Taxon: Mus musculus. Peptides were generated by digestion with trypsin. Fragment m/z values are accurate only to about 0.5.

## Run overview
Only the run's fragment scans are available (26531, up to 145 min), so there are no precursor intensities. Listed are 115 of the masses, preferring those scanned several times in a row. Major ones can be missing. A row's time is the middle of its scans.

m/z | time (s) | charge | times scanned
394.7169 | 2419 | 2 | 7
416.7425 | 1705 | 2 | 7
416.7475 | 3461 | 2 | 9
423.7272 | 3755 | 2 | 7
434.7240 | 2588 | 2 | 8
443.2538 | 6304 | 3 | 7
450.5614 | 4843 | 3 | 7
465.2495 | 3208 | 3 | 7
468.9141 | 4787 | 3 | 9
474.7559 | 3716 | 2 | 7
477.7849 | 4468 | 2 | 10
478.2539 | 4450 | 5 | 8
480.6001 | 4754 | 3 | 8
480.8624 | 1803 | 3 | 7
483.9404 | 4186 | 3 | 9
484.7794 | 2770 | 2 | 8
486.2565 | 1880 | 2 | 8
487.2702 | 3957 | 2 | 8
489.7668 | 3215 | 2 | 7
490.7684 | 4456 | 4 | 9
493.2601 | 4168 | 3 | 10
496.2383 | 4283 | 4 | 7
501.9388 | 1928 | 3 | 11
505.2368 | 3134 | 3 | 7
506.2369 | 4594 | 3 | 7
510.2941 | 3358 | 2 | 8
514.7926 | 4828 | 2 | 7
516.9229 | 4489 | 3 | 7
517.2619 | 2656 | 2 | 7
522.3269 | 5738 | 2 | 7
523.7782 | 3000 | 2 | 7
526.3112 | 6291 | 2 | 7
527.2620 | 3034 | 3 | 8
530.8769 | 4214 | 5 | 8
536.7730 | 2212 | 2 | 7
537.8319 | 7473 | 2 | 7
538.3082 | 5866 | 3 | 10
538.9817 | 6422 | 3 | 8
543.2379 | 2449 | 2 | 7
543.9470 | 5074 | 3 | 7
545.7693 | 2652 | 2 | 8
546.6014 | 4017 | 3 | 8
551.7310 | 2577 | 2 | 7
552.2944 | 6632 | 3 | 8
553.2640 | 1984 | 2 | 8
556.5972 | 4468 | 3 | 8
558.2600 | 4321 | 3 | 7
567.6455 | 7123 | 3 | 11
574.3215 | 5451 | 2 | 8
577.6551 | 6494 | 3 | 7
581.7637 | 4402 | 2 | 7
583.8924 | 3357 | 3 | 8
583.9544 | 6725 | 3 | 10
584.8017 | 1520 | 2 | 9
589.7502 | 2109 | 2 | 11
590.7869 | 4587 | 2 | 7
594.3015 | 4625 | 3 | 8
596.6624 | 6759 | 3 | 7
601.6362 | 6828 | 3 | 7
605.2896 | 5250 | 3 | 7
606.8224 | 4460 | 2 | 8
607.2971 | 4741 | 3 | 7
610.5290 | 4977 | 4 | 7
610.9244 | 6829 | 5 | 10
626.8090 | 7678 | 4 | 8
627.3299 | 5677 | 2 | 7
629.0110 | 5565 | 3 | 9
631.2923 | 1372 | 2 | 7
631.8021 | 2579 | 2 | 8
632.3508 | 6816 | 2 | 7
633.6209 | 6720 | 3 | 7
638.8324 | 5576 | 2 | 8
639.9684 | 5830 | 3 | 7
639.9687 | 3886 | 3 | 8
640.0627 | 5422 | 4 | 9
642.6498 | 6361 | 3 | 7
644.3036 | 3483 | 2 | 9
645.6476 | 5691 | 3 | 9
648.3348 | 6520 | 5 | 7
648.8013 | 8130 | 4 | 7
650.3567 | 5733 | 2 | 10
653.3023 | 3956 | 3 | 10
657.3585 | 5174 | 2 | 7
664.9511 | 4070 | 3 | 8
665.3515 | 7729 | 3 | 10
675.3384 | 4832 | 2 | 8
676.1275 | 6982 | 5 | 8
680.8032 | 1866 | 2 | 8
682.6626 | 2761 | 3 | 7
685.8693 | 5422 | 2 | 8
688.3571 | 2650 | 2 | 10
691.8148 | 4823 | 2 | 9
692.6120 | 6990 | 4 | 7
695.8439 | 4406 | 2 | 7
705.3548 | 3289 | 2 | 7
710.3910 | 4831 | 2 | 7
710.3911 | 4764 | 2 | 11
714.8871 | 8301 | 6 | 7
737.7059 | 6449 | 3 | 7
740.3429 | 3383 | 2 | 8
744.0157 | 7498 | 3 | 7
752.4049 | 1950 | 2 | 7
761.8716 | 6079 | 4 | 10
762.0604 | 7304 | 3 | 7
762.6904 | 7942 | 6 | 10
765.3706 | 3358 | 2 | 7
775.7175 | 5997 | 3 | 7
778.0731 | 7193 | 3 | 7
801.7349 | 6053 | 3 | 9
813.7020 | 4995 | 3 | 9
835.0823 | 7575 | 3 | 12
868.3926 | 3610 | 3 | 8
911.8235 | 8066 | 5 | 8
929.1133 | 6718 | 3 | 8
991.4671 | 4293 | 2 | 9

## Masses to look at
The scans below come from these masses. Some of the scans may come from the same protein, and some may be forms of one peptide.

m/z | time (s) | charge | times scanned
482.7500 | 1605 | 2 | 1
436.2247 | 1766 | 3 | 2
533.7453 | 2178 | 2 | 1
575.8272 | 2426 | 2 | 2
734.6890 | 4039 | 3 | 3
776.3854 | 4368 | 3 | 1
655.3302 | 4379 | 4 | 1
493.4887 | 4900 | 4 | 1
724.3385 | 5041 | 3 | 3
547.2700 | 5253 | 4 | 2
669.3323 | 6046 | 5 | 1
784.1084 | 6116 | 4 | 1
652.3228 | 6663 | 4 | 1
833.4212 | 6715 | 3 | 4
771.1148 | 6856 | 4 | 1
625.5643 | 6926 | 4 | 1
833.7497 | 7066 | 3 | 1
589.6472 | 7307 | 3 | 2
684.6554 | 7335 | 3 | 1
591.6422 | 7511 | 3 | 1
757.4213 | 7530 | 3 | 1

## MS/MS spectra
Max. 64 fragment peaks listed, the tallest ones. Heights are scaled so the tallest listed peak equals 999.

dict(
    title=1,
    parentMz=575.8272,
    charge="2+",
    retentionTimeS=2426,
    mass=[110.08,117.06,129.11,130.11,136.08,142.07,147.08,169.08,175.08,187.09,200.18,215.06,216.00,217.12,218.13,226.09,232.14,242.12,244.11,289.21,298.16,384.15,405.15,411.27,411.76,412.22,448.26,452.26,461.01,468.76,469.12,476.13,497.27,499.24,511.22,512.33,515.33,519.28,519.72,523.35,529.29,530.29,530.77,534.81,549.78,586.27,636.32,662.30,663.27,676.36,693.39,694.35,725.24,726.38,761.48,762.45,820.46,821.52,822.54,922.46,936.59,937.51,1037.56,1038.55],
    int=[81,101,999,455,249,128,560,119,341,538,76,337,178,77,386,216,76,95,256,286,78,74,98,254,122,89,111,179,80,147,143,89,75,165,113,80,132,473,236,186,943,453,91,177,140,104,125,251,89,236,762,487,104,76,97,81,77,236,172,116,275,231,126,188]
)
Identified fragments: 147.08 [y1], 218.13 [y2], 289.21 [y3], 452.26 [y4], 523.35 [y5], 636.32 [y6], 693.39 [y7], 821.52 [y8], 411.27 [y8++], 936.59 [y9], 468.76 [y9++], 1037.56 [y10], 519.28 [y10++], 215.06 [b2], 515.33 [b5], 129.11 [y1-H2O], 200.18 [y2-H2O], 676.36 [y7-NH3], 497.27 [b5-H2O], 187.09 [a2], 136.08 [imm. Y]
Possible sequences:
  ITDKGLAYAAK	0.99

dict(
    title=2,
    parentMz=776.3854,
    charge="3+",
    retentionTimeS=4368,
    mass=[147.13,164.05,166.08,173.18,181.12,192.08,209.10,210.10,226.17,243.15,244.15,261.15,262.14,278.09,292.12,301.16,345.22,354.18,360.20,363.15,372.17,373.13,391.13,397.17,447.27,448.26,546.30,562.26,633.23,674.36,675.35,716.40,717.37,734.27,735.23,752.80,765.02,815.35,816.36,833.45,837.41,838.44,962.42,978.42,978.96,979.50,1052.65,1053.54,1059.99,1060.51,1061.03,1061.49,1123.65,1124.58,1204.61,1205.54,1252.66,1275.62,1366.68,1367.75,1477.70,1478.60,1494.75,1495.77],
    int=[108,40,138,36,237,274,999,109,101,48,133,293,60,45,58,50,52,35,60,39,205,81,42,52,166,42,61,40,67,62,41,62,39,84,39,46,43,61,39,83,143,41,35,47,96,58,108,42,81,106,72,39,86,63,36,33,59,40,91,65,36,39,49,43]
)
Identified fragments: 147.13 [y1], 261.15 [y2], 360.20 [y3], 447.27 [y4], 546.30 [y5], 674.36 [y6], 837.41 [y7], 1052.65 [y9], 1123.65 [y10], 562.26 [y10++], 1252.66 [y11], 1366.68 [y12], 1494.75 [y13], 978.96 [y18++], 1060.51 [y19++], 209.10 [b2], 372.17 [b3], 633.23 [b6], 734.27 [b7], 833.45 [b8], 1204.61 [b11], 1275.62 [b12], 243.15 [y2-H2O], 1477.70 [y13-NH3], 192.08 [b2-NH3], 354.18 [b3-H2O], 716.40 [b7-H2O], 815.35 [b8-H2O], 181.12 [a2], 448.26 [y4 M+1], 735.23 [b7 M+1], 816.36 [b8-H2O M+1], 838.44 [y7 M+1], 1053.54 [y9 M+1], 1124.58 [y10 M+1], 1205.54 [b11 M+1], 1367.75 [y12 M+1], 1478.60 [y13-NH3 M+1], 1495.77 [y13 M+1]
Possible sequences:
  AHYGGFTVQNEASKYQVSVNK	0.99

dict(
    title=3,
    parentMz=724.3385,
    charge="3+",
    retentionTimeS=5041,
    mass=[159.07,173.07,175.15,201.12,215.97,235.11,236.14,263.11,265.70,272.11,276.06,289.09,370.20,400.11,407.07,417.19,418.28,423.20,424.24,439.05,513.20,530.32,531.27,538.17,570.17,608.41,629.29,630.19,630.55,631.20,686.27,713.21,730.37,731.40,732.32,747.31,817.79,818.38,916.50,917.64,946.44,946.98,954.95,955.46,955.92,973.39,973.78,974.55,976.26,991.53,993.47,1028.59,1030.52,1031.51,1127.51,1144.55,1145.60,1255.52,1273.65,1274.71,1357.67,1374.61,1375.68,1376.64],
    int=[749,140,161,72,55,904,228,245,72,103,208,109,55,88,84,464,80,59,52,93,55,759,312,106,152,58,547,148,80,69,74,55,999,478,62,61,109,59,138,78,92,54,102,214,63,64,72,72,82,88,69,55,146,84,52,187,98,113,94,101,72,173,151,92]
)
Identified fragments: 175.15 [y1], 289.09 [y2], 417.19 [y3], 530.32 [y4], 265.70 [y4++], 629.29 [y5], 730.37 [y6], 916.50 [y7], 973.39 [y8], 1030.52 [y9], 1144.55 [y10], 1273.65 [y11], 1374.61 [y12], 817.79 [y14++], 954.95 [y16++], 263.11 [b2], 423.20 [b3], 538.17 [b4], 1255.52 [b11], 272.11 [y2-NH3], 400.11 [y3-NH3], 513.20 [y4-NH3], 1127.51 [y10-NH3], 1357.67 [y12-NH3], 235.11 [a2], 159.07 [imm. W], 418.28 [y3 M+1], 531.27 [y4 M+1], 630.19 [y5 M+1], 731.40 [y6 M+1], 917.64 [y7 M+1], 1031.51 [y9 M+1], 1145.60 [y10 M+1], 1375.68 [y12 M+1]
Possible sequences:
  VYC[+57.0215]DMKTENGGWTVIQNR	0.99

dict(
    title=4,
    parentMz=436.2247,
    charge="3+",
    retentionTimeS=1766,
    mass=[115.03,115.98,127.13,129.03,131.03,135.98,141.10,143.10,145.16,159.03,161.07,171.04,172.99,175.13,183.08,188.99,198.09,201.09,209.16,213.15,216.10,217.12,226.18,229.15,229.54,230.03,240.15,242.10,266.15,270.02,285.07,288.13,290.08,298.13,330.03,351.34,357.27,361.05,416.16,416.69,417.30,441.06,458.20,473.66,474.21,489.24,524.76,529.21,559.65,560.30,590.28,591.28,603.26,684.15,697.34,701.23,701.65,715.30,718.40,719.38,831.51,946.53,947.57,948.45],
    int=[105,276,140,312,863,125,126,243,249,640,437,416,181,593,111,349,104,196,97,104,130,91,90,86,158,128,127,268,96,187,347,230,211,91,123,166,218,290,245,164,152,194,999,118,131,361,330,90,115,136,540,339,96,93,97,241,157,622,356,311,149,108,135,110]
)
Identified fragments: 175.13 [y1], 290.08 [y2], 489.24 [y4], 590.28 [y5], 718.40 [y6], 831.51 [y7], 416.16 [y7++], 524.76 [y9++], 559.65 [y10++], 603.26 [y11++], 188.99 [b2], 171.04 [b2-H2O], 242.10 [b3-H2O], 458.20 [b5-H2O], 161.07 [a2], 361.05 [y3 or b4], 473.66 [b9++ or y8++], 946.53 [y8 or b9]
Possible sequences:
  TSATDLQTKADR	0.99

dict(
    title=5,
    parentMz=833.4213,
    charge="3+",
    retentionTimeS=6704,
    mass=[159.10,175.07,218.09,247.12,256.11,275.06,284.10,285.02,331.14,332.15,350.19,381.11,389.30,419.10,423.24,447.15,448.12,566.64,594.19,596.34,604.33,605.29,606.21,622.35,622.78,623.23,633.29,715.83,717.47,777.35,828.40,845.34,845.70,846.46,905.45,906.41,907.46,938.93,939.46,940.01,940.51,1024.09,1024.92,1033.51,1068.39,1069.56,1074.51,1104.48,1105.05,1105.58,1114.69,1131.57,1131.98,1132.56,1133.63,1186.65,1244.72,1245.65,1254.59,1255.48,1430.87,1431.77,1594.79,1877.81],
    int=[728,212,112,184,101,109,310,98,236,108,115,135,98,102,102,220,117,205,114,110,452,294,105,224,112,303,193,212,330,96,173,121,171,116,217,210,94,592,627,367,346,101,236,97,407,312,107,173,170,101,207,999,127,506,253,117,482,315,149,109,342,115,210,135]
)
Identified fragments: 175.07 [y1], 389.30 [y3], 604.33 [y5], 717.47 [y6], 845.70 [y7], 423.24 [y7++], 1074.51 [y9], 1131.57 [y10], 566.64 [y10++], 1244.72 [y11], 623.23 [y11++], 1430.87 [y12], 715.83 [y12++], 938.93 [y16++], 1024.09 [y18++], 1104.48 [y19++], 622.35 [b5], 905.45 [b8], 1068.39 [b9], 1254.59 [b10], 159.10 [imm. W], 1069.56 [b9 M+1], 1245.65 [y11 M+1], 1255.48 [b10 M+1], 1431.77 [y12 M+1]
Possible sequences:
  KYC[+57.0215]GLPGEYWLGNDKISQLTR	0.99

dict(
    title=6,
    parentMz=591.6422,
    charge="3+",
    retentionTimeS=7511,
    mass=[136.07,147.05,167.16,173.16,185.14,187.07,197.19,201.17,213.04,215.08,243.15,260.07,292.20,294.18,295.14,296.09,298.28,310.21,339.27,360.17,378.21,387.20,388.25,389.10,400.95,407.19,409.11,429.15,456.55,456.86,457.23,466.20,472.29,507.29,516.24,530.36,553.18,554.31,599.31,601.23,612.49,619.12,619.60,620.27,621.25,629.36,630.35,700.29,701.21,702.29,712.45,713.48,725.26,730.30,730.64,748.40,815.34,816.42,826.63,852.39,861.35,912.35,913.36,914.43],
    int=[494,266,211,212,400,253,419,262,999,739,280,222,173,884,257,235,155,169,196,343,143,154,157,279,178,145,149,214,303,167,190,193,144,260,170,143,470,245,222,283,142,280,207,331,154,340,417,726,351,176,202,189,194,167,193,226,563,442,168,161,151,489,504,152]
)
Identified fragments: 147.05 [y1], 294.18 [y2], 409.11 [y3], 466.20 [y4], 553.18 [y5], 700.29 [y6], 815.34 [y7], 912.35 [y8], 620.27 [y11++], 243.15 [b2], 748.40 [b6], 516.24 [b4-H2O], 629.36 [b5-H2O], 630.35 [b5-NH3], 215.08 [a2], 378.21 [a3], 456.55 [y8++ or y12+++], 136.07 [imm. Y], 701.21 [y6 M+1]
Possible sequences:
  ELYKITLPDFSGDFK	0.99

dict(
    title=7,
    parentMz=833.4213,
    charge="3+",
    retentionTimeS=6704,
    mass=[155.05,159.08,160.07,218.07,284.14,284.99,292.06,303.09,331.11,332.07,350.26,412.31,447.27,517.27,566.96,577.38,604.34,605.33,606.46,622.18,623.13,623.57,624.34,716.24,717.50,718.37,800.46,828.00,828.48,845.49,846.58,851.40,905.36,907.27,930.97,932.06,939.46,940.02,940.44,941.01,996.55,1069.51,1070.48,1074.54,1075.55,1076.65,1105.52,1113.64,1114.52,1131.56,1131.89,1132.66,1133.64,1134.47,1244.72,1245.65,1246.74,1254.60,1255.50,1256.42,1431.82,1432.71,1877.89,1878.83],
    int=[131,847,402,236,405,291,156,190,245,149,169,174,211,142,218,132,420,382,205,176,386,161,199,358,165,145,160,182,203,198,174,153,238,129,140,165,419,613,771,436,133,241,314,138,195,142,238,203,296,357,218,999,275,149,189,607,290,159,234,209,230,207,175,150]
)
Same precursor as scan 5 and at about the same time. Recurring here: scan 5's y5, y6, y7, y9, y10, y11, y11++ and y12++.
Identified fragments: 517.27 [y4], 604.34 [y5], 717.50 [y6], 845.49 [y7], 1074.54 [y9], 1131.56 [y10], 1244.72 [y11], 623.13 [y11++], 716.24 [y12++], 939.46 [y16++], 292.06 [b2], 622.18 [b5], 905.36 [b8], 1254.60 [b10], 828.48 [y7-NH3], 1114.52 [y10-NH3], 159.08 [imm. W]
Possible sequences:
  KYC[+57.0215]GLPGEYWLGNDKISQLTR	0.99

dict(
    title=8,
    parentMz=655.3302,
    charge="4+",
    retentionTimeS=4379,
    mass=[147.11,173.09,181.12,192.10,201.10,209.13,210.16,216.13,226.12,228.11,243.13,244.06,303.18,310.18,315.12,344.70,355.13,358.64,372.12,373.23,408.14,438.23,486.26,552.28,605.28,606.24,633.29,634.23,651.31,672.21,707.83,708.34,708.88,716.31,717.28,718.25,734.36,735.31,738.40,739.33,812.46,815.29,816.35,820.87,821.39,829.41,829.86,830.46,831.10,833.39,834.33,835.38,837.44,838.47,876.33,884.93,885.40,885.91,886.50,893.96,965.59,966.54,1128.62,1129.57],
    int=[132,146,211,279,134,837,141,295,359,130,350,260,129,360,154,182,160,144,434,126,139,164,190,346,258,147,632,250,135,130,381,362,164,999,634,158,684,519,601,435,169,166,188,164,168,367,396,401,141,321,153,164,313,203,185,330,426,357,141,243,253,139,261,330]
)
Relative to scan 2, the neutral mass is about 291.16 Da heavier. The peaks in common include scan 2's b2, b3, b6, b7, b8 and y1. Shifted by that mass: that scan's y2 to 552.28 (y4 here), y3 to 651.31 (y5 here), y4 to 738.40 (y6 here), y5 to 837.44 (y7 here), y6 to 965.59 (y8 here).
Identified fragments: 147.11 [y1], 310.18 [y2], 438.23 [y3], 552.28 [y4], 651.31 [y5], 738.40 [y6], 837.44 [y7], 965.59 [y8], 1128.62 [y9], 707.83 [y12++], 829.86 [y14++], 209.13 [b2], 372.12 [b3], 486.26 [b5], 633.29 [b6], 734.36 [b7], 833.39 [b8], 716.31 [b7-H2O], 815.29 [b8-H2O], 181.12 [a2], 605.28 [a6], 373.23 [b3 M+1], 634.23 [b6 M+1], 834.33 [b8 M+1], 838.47 [y7 M+1], 966.54 [y8 M+1]
Possible sequences:
  AHYGGFTVQNEASKYQVSVNKYK	0.99

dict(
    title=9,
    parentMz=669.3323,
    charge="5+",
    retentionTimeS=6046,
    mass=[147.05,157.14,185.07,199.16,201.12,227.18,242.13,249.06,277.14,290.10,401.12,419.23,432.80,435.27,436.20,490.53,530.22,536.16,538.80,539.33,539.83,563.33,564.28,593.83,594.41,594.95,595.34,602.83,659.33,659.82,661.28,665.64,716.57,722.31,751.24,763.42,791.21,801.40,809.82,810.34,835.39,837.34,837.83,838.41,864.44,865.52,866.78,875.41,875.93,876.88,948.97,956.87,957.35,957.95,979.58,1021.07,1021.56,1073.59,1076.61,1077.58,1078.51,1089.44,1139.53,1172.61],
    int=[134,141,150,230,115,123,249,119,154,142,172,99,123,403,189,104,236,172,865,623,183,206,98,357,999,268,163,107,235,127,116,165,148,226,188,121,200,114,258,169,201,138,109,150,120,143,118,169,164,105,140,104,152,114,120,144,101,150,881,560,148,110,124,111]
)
Identified fragments: 435.27 [y3], 563.33 [y4], 763.42 [y6], 864.44 [y7], 432.80 [y7++], 979.58 [y8], 490.53 [y8++], 1076.61 [y9], 538.80 [y9++], 1021.56 [y17++], 290.10 [b2], 419.23 [b3], 661.28 [b5], 1172.61 [b10], 809.82 [b14++], 875.41 [b15++], 957.35 [b16++], 157.14 [y1-H2O], 401.12 [b3-H2O], 530.22 [b4-H2O or b8++], 659.33 [y5-NH3 or y11++], 564.28 [y4 M+1], 1077.58 [y9 M+1]
Possible sequences:
  EC[+57.0215]EEIIRKGGETSEMYLIQPDTSIKPYR	0.99

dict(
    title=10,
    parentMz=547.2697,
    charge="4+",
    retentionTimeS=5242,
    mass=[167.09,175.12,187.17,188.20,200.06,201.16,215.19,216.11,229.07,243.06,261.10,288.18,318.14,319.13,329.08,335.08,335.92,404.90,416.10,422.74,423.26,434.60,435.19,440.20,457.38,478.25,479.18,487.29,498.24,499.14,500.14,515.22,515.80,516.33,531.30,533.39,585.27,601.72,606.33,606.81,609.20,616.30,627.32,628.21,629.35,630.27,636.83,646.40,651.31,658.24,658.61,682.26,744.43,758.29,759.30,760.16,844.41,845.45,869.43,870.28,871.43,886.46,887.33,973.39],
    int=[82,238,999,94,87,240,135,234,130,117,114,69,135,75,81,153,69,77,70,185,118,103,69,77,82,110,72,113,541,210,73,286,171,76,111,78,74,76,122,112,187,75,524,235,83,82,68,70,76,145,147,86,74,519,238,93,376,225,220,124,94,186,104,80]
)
Identified fragments: 175.12 [y1], 335.08 [y2], 498.24 [y3], 627.32 [y4], 758.29 [y5], 636.83 [y10++], 216.11 [b2], 329.08 [b3], 457.38 [b4], 229.07 [b4++], 585.27 [b5], 318.14 [y2-NH3], 609.20 [y4-H2O], 440.20 [b4-NH3], 606.33 [b11-H2O++], 886.46 [y6 or a8], 499.14 [y3 M+1], 628.21 [y4 M+1], 759.30 [y5 M+1]
Possible sequences:
  SKIQKLESDISAQMEYC[+57.0215]R	0.99

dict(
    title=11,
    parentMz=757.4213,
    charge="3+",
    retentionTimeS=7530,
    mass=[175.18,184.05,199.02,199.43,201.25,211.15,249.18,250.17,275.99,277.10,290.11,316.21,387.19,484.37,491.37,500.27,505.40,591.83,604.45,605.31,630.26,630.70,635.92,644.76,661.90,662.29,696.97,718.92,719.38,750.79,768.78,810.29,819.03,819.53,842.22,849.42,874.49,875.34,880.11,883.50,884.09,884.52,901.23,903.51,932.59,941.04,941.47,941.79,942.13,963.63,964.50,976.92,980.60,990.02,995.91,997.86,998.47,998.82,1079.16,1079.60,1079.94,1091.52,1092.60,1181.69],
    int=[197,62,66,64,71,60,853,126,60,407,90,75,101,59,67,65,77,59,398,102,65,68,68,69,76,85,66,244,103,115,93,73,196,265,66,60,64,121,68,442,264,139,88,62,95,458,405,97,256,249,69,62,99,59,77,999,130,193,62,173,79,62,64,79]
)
Identified fragments: 175.18 [y1], 387.19 [y3], 883.50 [y7], 980.60 [y8], 604.45 [y10++], 662.29 [y11++], 718.92 [y12++], 768.78 [y13++], 819.03 [y14++], 941.04 [y16++], 997.86 [y17++], 1079.16 [y18++], 277.10 [b2], 750.79 [b13++], 963.63 [y8-NH3], 874.49 [y15-H2O++], 249.18 [a2], 964.50 [y8-NH3 M+1]
Possible sequences:
  LYIDETVNDNIPLNLRVLR	0.99

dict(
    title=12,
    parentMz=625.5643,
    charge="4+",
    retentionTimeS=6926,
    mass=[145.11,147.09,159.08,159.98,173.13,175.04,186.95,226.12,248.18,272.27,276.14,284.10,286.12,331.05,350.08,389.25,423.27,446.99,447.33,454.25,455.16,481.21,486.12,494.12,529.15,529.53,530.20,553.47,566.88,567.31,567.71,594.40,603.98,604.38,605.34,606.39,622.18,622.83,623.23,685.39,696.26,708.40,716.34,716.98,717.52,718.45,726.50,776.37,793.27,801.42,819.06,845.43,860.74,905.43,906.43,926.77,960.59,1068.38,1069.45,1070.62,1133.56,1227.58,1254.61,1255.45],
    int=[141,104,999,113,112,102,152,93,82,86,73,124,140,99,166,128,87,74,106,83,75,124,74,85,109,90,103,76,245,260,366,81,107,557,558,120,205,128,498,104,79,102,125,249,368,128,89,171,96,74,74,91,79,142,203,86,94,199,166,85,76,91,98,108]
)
Relative to scan 5, the neutral mass is about 0.99 Da heavier. The peaks in common include scan 5's y1, y3, y5, y6, y7, y7++, y10++ and y11++.
Identified fragments: 175.04 [y1], 276.14 [y2], 389.25 [y3], 604.38 [y5], 717.52 [y6], 845.43 [y7], 423.27 [y7++], 960.59 [y8], 566.88 [y10++], 623.23 [y11++], 716.34 [y12++], 622.18 [b5], 776.37 [b7], 905.43 [b8], 1068.38 [b9], 1254.61 [b10], 605.34 [b5-NH3], 819.06 [b14-H2O++], 481.21 [a4 or y8++], 594.40 [y15+++ or a5], 159.08 [imm. W], 606.39 [b5-NH3 M+1], 718.45 [y6 M+1], 1069.45 [b9 M+1]
Possible sequences:
  KYC[+57.0215]GLPGEYWLGN[+0.9840]DKISQLTR	0.95

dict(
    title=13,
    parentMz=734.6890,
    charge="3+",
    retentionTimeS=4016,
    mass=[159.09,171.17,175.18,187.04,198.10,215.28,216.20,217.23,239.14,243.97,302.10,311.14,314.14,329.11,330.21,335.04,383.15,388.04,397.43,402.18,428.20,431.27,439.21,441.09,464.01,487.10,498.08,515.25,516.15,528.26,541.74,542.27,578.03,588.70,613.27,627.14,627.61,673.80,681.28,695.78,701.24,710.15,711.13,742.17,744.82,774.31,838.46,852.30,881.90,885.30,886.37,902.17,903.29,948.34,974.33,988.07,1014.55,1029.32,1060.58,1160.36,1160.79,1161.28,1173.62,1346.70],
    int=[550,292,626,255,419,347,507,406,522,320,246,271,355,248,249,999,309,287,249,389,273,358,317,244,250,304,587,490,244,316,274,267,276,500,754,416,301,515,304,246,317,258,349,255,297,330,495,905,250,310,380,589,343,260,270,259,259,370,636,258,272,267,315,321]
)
Against scan 10, the neutral mass is about 16.00 Da heavier. Shared peaks include that scan's b2, b3, y1, y2, y3 and y4. Shifted by that mass: scan 10's y5 to 774.31.
Identified fragments: 175.18 [y1], 335.04 [y2], 498.08 [y3], 627.14 [y4], 314.14 [y4++], 774.31 [y5], 388.04 [y5++], 902.17 [y6], 487.10 [y7++], 1173.62 [y9], 216.20 [b2], 329.11 [b3], 1029.32 [b9], 515.25 [b9++], 1014.55 [b17++], 311.14 [b3-H2O], 439.21 [b4-H2O], 903.29 [y6 M+1]
Possible sequences:
  SKIQKLESDISAQM[+15.9949]EYC[+57.0215]R	0.99

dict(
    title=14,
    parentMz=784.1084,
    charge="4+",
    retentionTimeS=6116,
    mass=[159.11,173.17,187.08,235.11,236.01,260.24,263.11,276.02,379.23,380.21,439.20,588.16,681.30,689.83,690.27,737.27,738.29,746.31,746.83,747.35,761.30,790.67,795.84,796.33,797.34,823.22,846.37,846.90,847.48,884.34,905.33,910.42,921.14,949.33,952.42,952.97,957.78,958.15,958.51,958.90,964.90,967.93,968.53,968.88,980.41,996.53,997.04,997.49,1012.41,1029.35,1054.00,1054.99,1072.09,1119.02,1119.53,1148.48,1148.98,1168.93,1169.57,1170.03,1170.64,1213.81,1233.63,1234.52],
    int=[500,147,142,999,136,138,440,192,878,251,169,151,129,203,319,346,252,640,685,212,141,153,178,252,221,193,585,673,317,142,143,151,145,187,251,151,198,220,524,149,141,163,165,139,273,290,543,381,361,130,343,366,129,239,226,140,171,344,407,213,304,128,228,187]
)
Identified fragments: 379.23 [y3], 737.27 [y7], 980.41 [y9], 689.83 [y12++], 746.83 [y13++], 796.33 [y14++], 846.90 [y15++], 967.93 [y17++], 996.53 [y18++], 1054.00 [y19++], 1119.02 [y20++], 1168.93 [y21++], 1012.41 [y26+++], 263.11 [b2], 1119.53 [y10-NH3], 235.11 [a2], 159.11 [imm. W], 380.21 [y3 M+1]
Possible sequences:
  VYC[+57.0215]DMKTEN[+0.9840]GGWTVIQNRQDGSVDFGR	0.60
  VYC[+57.0215]DMKTENGGWTVIQN[+0.9840]RQDGSVDFGR	0.15
  VYC[+57.0215]DMKTENGGWTVIQ[+0.9840]NRQDGSVDFGR	0.05
  something else	0.20
Too few site-determining ions to place the modification firmly.

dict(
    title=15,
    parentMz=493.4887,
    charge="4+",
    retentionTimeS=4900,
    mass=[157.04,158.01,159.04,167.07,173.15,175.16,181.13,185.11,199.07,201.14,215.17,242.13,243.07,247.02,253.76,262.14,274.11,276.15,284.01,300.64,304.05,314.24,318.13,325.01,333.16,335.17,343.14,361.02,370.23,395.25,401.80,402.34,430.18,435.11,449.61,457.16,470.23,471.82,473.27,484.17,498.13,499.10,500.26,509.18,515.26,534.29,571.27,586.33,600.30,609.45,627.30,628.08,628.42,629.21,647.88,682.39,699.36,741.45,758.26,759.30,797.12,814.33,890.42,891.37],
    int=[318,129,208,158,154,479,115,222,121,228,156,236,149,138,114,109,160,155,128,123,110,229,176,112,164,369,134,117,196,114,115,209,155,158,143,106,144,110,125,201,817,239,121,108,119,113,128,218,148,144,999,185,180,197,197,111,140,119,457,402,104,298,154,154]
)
Compared with scan 10, this peptide measures about 215.12 Da lighter. Recurring here: scan 10's y1, y2, y3, y4 and y5. Moved by the same mass: scan 10's b4 to 242.13 (b2 here), b5 to 370.23 (b3 here).
Identified fragments: 175.16 [y1], 335.17 [y2], 498.13 [y3], 627.30 [y4], 758.26 [y5], 242.13 [b2], 370.23 [b3], 699.36 [b6], 814.33 [b7], 157.04 [y1-H2O], 318.13 [y2-NH3], 682.39 [b6-NH3], 499.10 [y3 M+1]
Possible sequences:
  IQKLESDISAQMEYC[+57.0215]R	0.99

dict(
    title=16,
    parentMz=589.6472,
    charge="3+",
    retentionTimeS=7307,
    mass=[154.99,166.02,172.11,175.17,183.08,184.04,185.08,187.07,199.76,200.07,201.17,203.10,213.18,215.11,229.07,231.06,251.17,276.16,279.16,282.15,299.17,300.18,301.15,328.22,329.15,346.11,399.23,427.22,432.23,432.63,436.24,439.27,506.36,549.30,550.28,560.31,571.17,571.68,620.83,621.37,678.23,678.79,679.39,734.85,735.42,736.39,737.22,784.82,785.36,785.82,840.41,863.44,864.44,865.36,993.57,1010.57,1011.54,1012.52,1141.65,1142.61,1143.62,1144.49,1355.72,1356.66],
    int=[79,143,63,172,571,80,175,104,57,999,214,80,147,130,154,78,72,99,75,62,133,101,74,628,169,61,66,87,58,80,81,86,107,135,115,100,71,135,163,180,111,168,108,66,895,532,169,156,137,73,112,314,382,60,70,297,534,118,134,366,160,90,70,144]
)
Identified fragments: 175.17 [y1], 436.24 [y3], 549.30 [y4], 735.42 [y6], 863.44 [y7], 432.63 [y7++], 1010.57 [y8], 1141.65 [y9], 571.68 [y9++], 620.83 [y10++], 1355.72 [y11], 678.79 [y11++], 734.85 [y12++], 784.82 [y13++], 200.07 [b2], 299.17 [b3], 993.57 [y8-NH3], 183.08 [b2-NH3], 282.15 [b3-NH3], 172.11 [a2], 736.39 [y6 M+1]
Possible sequences:
  AQVLDVMFKGEIFNR	0.99

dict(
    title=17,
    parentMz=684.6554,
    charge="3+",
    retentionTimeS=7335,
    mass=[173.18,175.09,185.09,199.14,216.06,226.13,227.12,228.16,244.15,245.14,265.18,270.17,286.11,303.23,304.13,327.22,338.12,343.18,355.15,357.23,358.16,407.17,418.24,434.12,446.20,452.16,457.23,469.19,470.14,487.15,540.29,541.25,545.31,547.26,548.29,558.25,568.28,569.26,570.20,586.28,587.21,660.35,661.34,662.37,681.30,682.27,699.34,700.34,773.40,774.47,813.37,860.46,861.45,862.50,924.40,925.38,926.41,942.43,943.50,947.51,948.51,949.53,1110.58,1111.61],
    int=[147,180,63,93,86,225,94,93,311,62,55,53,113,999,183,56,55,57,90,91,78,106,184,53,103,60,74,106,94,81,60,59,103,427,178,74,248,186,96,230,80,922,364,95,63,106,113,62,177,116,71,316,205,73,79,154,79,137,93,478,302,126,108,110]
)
Identified fragments: 175.09 [y1], 303.23 [y2], 418.24 [y3], 547.26 [y4], 660.35 [y5], 773.40 [y6], 860.46 [y7], 947.51 [y8], 1110.58 [y9], 244.15 [b2], 487.15 [b4], 586.28 [b5], 699.34 [b6], 813.37 [b7], 942.43 [b8], 226.13 [b2-H2O], 355.15 [b3-H2O], 469.19 [b4-H2O], 568.28 [b5-H2O], 681.30 [b6-H2O], 682.27 [b6-NH3], 924.40 [b8-H2O], 925.38 [b8-NH3], 216.06 [a2], 558.25 [a5], 548.29 [y4 M+1], 587.21 [b5 M+1], 661.34 [y5 M+1], 700.34 [b6 M+1], 861.45 [y7 M+1], 926.41 [b8-NH3 M+1], 943.50 [b8 M+1], 948.51 [y8 M+1]
Possible sequences:
  ENENVINEYSSILEDQR	0.99

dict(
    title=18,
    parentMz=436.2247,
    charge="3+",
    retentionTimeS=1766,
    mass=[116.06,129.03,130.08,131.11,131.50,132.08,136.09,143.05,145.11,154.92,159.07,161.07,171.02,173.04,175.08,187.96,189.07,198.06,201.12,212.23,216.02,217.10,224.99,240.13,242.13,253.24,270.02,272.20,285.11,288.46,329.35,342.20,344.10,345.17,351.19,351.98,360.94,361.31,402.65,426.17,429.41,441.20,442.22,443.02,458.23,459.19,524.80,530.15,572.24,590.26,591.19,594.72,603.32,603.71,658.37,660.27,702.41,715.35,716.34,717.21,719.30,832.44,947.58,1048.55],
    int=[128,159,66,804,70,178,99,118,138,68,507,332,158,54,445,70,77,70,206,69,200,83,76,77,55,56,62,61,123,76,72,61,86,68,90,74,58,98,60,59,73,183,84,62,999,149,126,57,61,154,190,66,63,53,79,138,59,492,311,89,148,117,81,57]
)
Same precursor as scan 4 and at about the same time. Shared peaks include that scan's b2, y1, y5 and y11++.
Identified fragments: 175.08 [y1], 590.26 [y5], 603.32 [y11++], 189.07 [b2], 572.24 [y5-H2O], 171.02 [b2-H2O], 242.13 [b3-H2O], 458.23 [b5-H2O], 161.07 [a2], 361.31 [y3 or b4], 459.19 [b5-H2O M+1]
Possible sequences:
  TSATDLQTKADR	0.99

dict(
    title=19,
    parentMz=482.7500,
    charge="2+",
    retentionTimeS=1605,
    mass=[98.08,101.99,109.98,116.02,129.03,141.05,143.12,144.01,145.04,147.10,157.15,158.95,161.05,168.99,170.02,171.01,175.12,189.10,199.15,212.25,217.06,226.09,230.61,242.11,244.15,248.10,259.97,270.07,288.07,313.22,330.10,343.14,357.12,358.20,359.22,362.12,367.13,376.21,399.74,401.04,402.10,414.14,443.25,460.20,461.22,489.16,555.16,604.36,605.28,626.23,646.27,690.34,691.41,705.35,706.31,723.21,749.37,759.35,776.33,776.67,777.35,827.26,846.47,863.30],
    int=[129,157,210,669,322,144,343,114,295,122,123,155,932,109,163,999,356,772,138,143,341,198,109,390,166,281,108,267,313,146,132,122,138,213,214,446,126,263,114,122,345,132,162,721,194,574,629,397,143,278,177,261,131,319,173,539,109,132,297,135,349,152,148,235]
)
Compared with scan 4, the neutral mass is about 342.17 Da lighter. The peaks in common include that scan's b2. Shifted by that mass: scan 4's y4 to 147.10 (y1 here), y5 to 248.10 (y2 here), y6 to 376.21 (y3 here), y7 to 489.16 (y4 here).
Identified fragments: 147.10 [y1], 248.10 [y2], 376.21 [y3], 489.16 [y4], 604.36 [y5], 705.35 [y6], 776.33 [y7], 863.30 [y8], 189.10 [b2], 259.97 [b3], 129.03 [y1-H2O], 358.20 [y3-H2O], 759.35 [y7-NH3], 171.01 [b2-H2O], 242.11 [b3-H2O], 343.14 [b4-H2O], 161.05 [a2], 605.28 [y5 M+1], 706.31 [y6 M+1]
Possible sequences:
  TSATDLQTK	0.99

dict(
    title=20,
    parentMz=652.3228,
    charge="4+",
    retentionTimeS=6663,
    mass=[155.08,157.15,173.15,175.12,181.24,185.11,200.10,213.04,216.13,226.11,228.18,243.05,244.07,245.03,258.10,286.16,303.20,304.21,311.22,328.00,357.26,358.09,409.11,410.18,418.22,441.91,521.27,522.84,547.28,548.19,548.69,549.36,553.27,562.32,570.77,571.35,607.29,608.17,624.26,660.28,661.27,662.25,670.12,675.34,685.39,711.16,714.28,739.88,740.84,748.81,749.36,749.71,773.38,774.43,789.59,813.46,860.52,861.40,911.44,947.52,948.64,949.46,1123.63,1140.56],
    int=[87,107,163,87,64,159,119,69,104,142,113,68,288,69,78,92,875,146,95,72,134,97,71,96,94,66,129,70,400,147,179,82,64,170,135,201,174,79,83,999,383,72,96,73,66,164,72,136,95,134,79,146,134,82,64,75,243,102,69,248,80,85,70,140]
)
Relative to scan 17, the neutral mass is about 554.32 Da heavier. Shared peaks include scan 17's y1, y2, y3, y4, y5, y6, y7 and y8. Moved by the same mass: scan 17's b5 to 1140.56 (b10 here).
Identified fragments: 175.12 [y1], 303.20 [y2], 418.22 [y3], 547.28 [y4], 660.28 [y5], 773.38 [y6], 860.52 [y7], 947.52 [y8], 200.10 [b2], 521.27 [b9++], 1140.56 [b10], 570.77 [b10++], 748.81 [b13++], 157.15 [y1-H2O], 286.16 [y2-NH3], 410.18 [b4-NH3], 1123.63 [b10-NH3], 675.34 [b12-H2O++], 739.88 [b13-H2O++], 548.19 [y4 M+1], 661.27 [y5 M+1], 774.43 [y6 M+1], 861.40 [y7 M+1], 948.64 [y8 M+1]
Possible sequences:
  QAQVKENENVINEYSSILEDQR	0.99

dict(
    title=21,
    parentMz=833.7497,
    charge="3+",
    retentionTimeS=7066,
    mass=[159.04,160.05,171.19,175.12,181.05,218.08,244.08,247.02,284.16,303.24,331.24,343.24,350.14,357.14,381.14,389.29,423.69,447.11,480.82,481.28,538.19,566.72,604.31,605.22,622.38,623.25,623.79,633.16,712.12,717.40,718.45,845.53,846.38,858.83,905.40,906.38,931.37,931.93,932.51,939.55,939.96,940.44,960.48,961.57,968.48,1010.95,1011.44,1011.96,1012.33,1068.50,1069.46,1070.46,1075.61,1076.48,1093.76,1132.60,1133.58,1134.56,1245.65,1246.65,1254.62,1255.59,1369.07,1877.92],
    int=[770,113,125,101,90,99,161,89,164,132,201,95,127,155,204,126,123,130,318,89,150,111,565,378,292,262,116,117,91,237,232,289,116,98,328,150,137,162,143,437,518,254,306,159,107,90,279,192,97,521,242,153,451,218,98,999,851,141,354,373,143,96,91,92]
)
Same neutral mass as scan 12, at another charge, but 2 min later. Shared peaks include scan 12's b10, y1, y3, y5, y6, y7, y8 and y10++.
Identified fragments: 175.12 [y1], 389.29 [y3], 604.31 [y5], 717.40 [y6], 845.53 [y7], 960.48 [y8], 480.82 [y8++], 1075.61 [y9], 538.19 [y9++], 1132.60 [y10], 566.72 [y10++], 1245.65 [y11], 623.79 [y11++], 1877.92 [y16], 939.96 [y16++], 622.38 [b5], 905.40 [b8], 1068.50 [b9], 1254.62 [b10], 159.04 [imm. W], 846.38 [y7 M+1], 906.38 [b8 M+1], 961.57 [y8 M+1], 1069.46 [b9 M+1], 1076.48 [y9 M+1], 1133.58 [y10 M+1], 1255.59 [b10 M+1]
Possible sequences:
  KYC[+57.0215]GLPGEYWLGN[+0.9840]DKISQLTR	0.85
  KYC[+57.0215]GLPGEYWLGNDKISQ[+0.9840]LTR	0.10
Too few site-determining ions to place the modification firmly.

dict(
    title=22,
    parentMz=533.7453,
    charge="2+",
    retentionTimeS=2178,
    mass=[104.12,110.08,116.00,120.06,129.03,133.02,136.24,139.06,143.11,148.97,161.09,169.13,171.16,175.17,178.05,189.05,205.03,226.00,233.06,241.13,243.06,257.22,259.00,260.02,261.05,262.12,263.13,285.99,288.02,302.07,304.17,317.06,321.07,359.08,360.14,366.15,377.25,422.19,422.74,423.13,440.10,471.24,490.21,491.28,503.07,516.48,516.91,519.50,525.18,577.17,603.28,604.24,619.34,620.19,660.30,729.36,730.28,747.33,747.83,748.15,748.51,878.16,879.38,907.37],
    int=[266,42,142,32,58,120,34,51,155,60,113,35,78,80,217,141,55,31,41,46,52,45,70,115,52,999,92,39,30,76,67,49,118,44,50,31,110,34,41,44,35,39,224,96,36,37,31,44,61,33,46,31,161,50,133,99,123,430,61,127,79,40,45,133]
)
Identified fragments: 175.17 [y1], 377.25 [y3], 490.21 [y4], 619.34 [y5], 262.12 [b2], 577.17 [b5], 360.14 [y3-NH3], 491.28 [y4 M+1], 620.19 [y5 M+1]
Possible sequences:
  TC[+57.0215]GEELTTR	0.99

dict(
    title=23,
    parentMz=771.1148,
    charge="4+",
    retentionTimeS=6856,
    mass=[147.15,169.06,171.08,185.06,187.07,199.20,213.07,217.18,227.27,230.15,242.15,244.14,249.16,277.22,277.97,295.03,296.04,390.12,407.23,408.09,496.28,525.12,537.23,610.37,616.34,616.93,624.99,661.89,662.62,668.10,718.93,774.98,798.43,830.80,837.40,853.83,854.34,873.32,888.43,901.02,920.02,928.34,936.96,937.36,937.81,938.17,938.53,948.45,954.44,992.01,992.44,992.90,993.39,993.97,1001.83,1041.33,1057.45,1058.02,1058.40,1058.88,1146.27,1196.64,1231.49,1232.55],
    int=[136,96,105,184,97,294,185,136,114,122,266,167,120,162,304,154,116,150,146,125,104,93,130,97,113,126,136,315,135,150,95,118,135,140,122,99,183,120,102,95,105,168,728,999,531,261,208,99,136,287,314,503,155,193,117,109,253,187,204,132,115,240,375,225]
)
Identified fragments: 147.15 [y1], 277.97 [y2], 277.22 [y4++], 1231.49 [y9], 616.34 [y9++], 830.80 [y13++], 888.43 [y14++], 937.36 [y15++], 1057.45 [y17++], 244.14 [b3], 954.44 [y7-NH3], 1232.55 [y9 M+1]
Possible sequences:
  GGETSEMYLIQPDTSIKPYRVYC[+57.0215]DMK	0.90

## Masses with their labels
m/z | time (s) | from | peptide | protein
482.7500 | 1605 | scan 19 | TSATDLQTK | Bpnt1
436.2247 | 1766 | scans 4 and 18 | TSATDLQTKADR | Bpnt1
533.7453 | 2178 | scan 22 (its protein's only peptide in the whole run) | TC[+57.0215]GEELTTR | Tmtc2 (rests on one peptide)
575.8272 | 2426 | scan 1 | ITDKGLAYAAK | Lbp
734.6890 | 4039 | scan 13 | SKIQKLESDISAQM[+15.9949]EYC[+57.0215]R | Fgb
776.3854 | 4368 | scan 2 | AHYGGFTVQNEASKYQVSVNK | Fgb
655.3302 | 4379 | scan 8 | AHYGGFTVQNEASKYQVSVNKYK | Fgb
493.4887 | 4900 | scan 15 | IQKLESDISAQMEYC[+57.0215]R | Fgb
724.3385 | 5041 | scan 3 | VYC[+57.0215]DMKTENGGWTVIQNR | Fgb
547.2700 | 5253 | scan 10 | SKIQKLESDISAQMEYC[+57.0215]R | Fgb
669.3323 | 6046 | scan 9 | EC[+57.0215]EEIIRKGGETSEMYLIQPDTSIKPYR | Fgb
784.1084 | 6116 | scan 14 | VYC[+57.0215]DMKTEN[+0.9840]GGWTVIQNRQDGSVDFGR (site uncertain) | Fgb
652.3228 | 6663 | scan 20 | QAQVKENENVINEYSSILEDQR | Fgb
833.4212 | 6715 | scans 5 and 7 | KYC[+57.0215]GLPGEYWLGNDKISQLTR | Fgb
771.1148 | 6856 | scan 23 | GGETSEMYLIQPDTSIKPYRVYC[+57.0215]DMK | Fgb
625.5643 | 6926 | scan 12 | KYC[+57.0215]GLPGEYWLGN[+0.9840]DKISQLTR | Fgb
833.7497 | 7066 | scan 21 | KYC[+57.0215]GLPGEYWLGN[+0.9840]DKISQLTR (site uncertain) | Fgb
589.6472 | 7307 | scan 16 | AQVLDVMFKGEIFNR | Lbp
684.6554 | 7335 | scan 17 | ENENVINEYSSILEDQR | Fgb
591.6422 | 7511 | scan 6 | ELYKITLPDFSGDFK | Lbp
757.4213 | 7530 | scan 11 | LYIDETVNDNIPLNLRVLR | Fgb

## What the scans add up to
- Scans 1, 6 and 16: 3 peptides of Lipopolysaccharide-binding protein (Lbp, Q61805). These scans cover residues 34-44, 53-67 and 240-254 of its 481 residues.
- Scans 2, 3, 5, 7, 8, 9, 10, 11, 12, 13, 14, 15, 17, 20, 21 and 23: 12 peptides of Fibrinogen beta chain (Fgb, Q8K0E8). These scans cover residues 149-189, 197-214, 230-284, 304-324 and 344-366 of its 481 residues.
- Scans 4, 18 and 19: 2 peptides of 3'(2'),5'-bisphosphate nucleotidase 1 (Bpnt1, Q9Z0S1). These scans cover residues 41-52 of its 308 residues.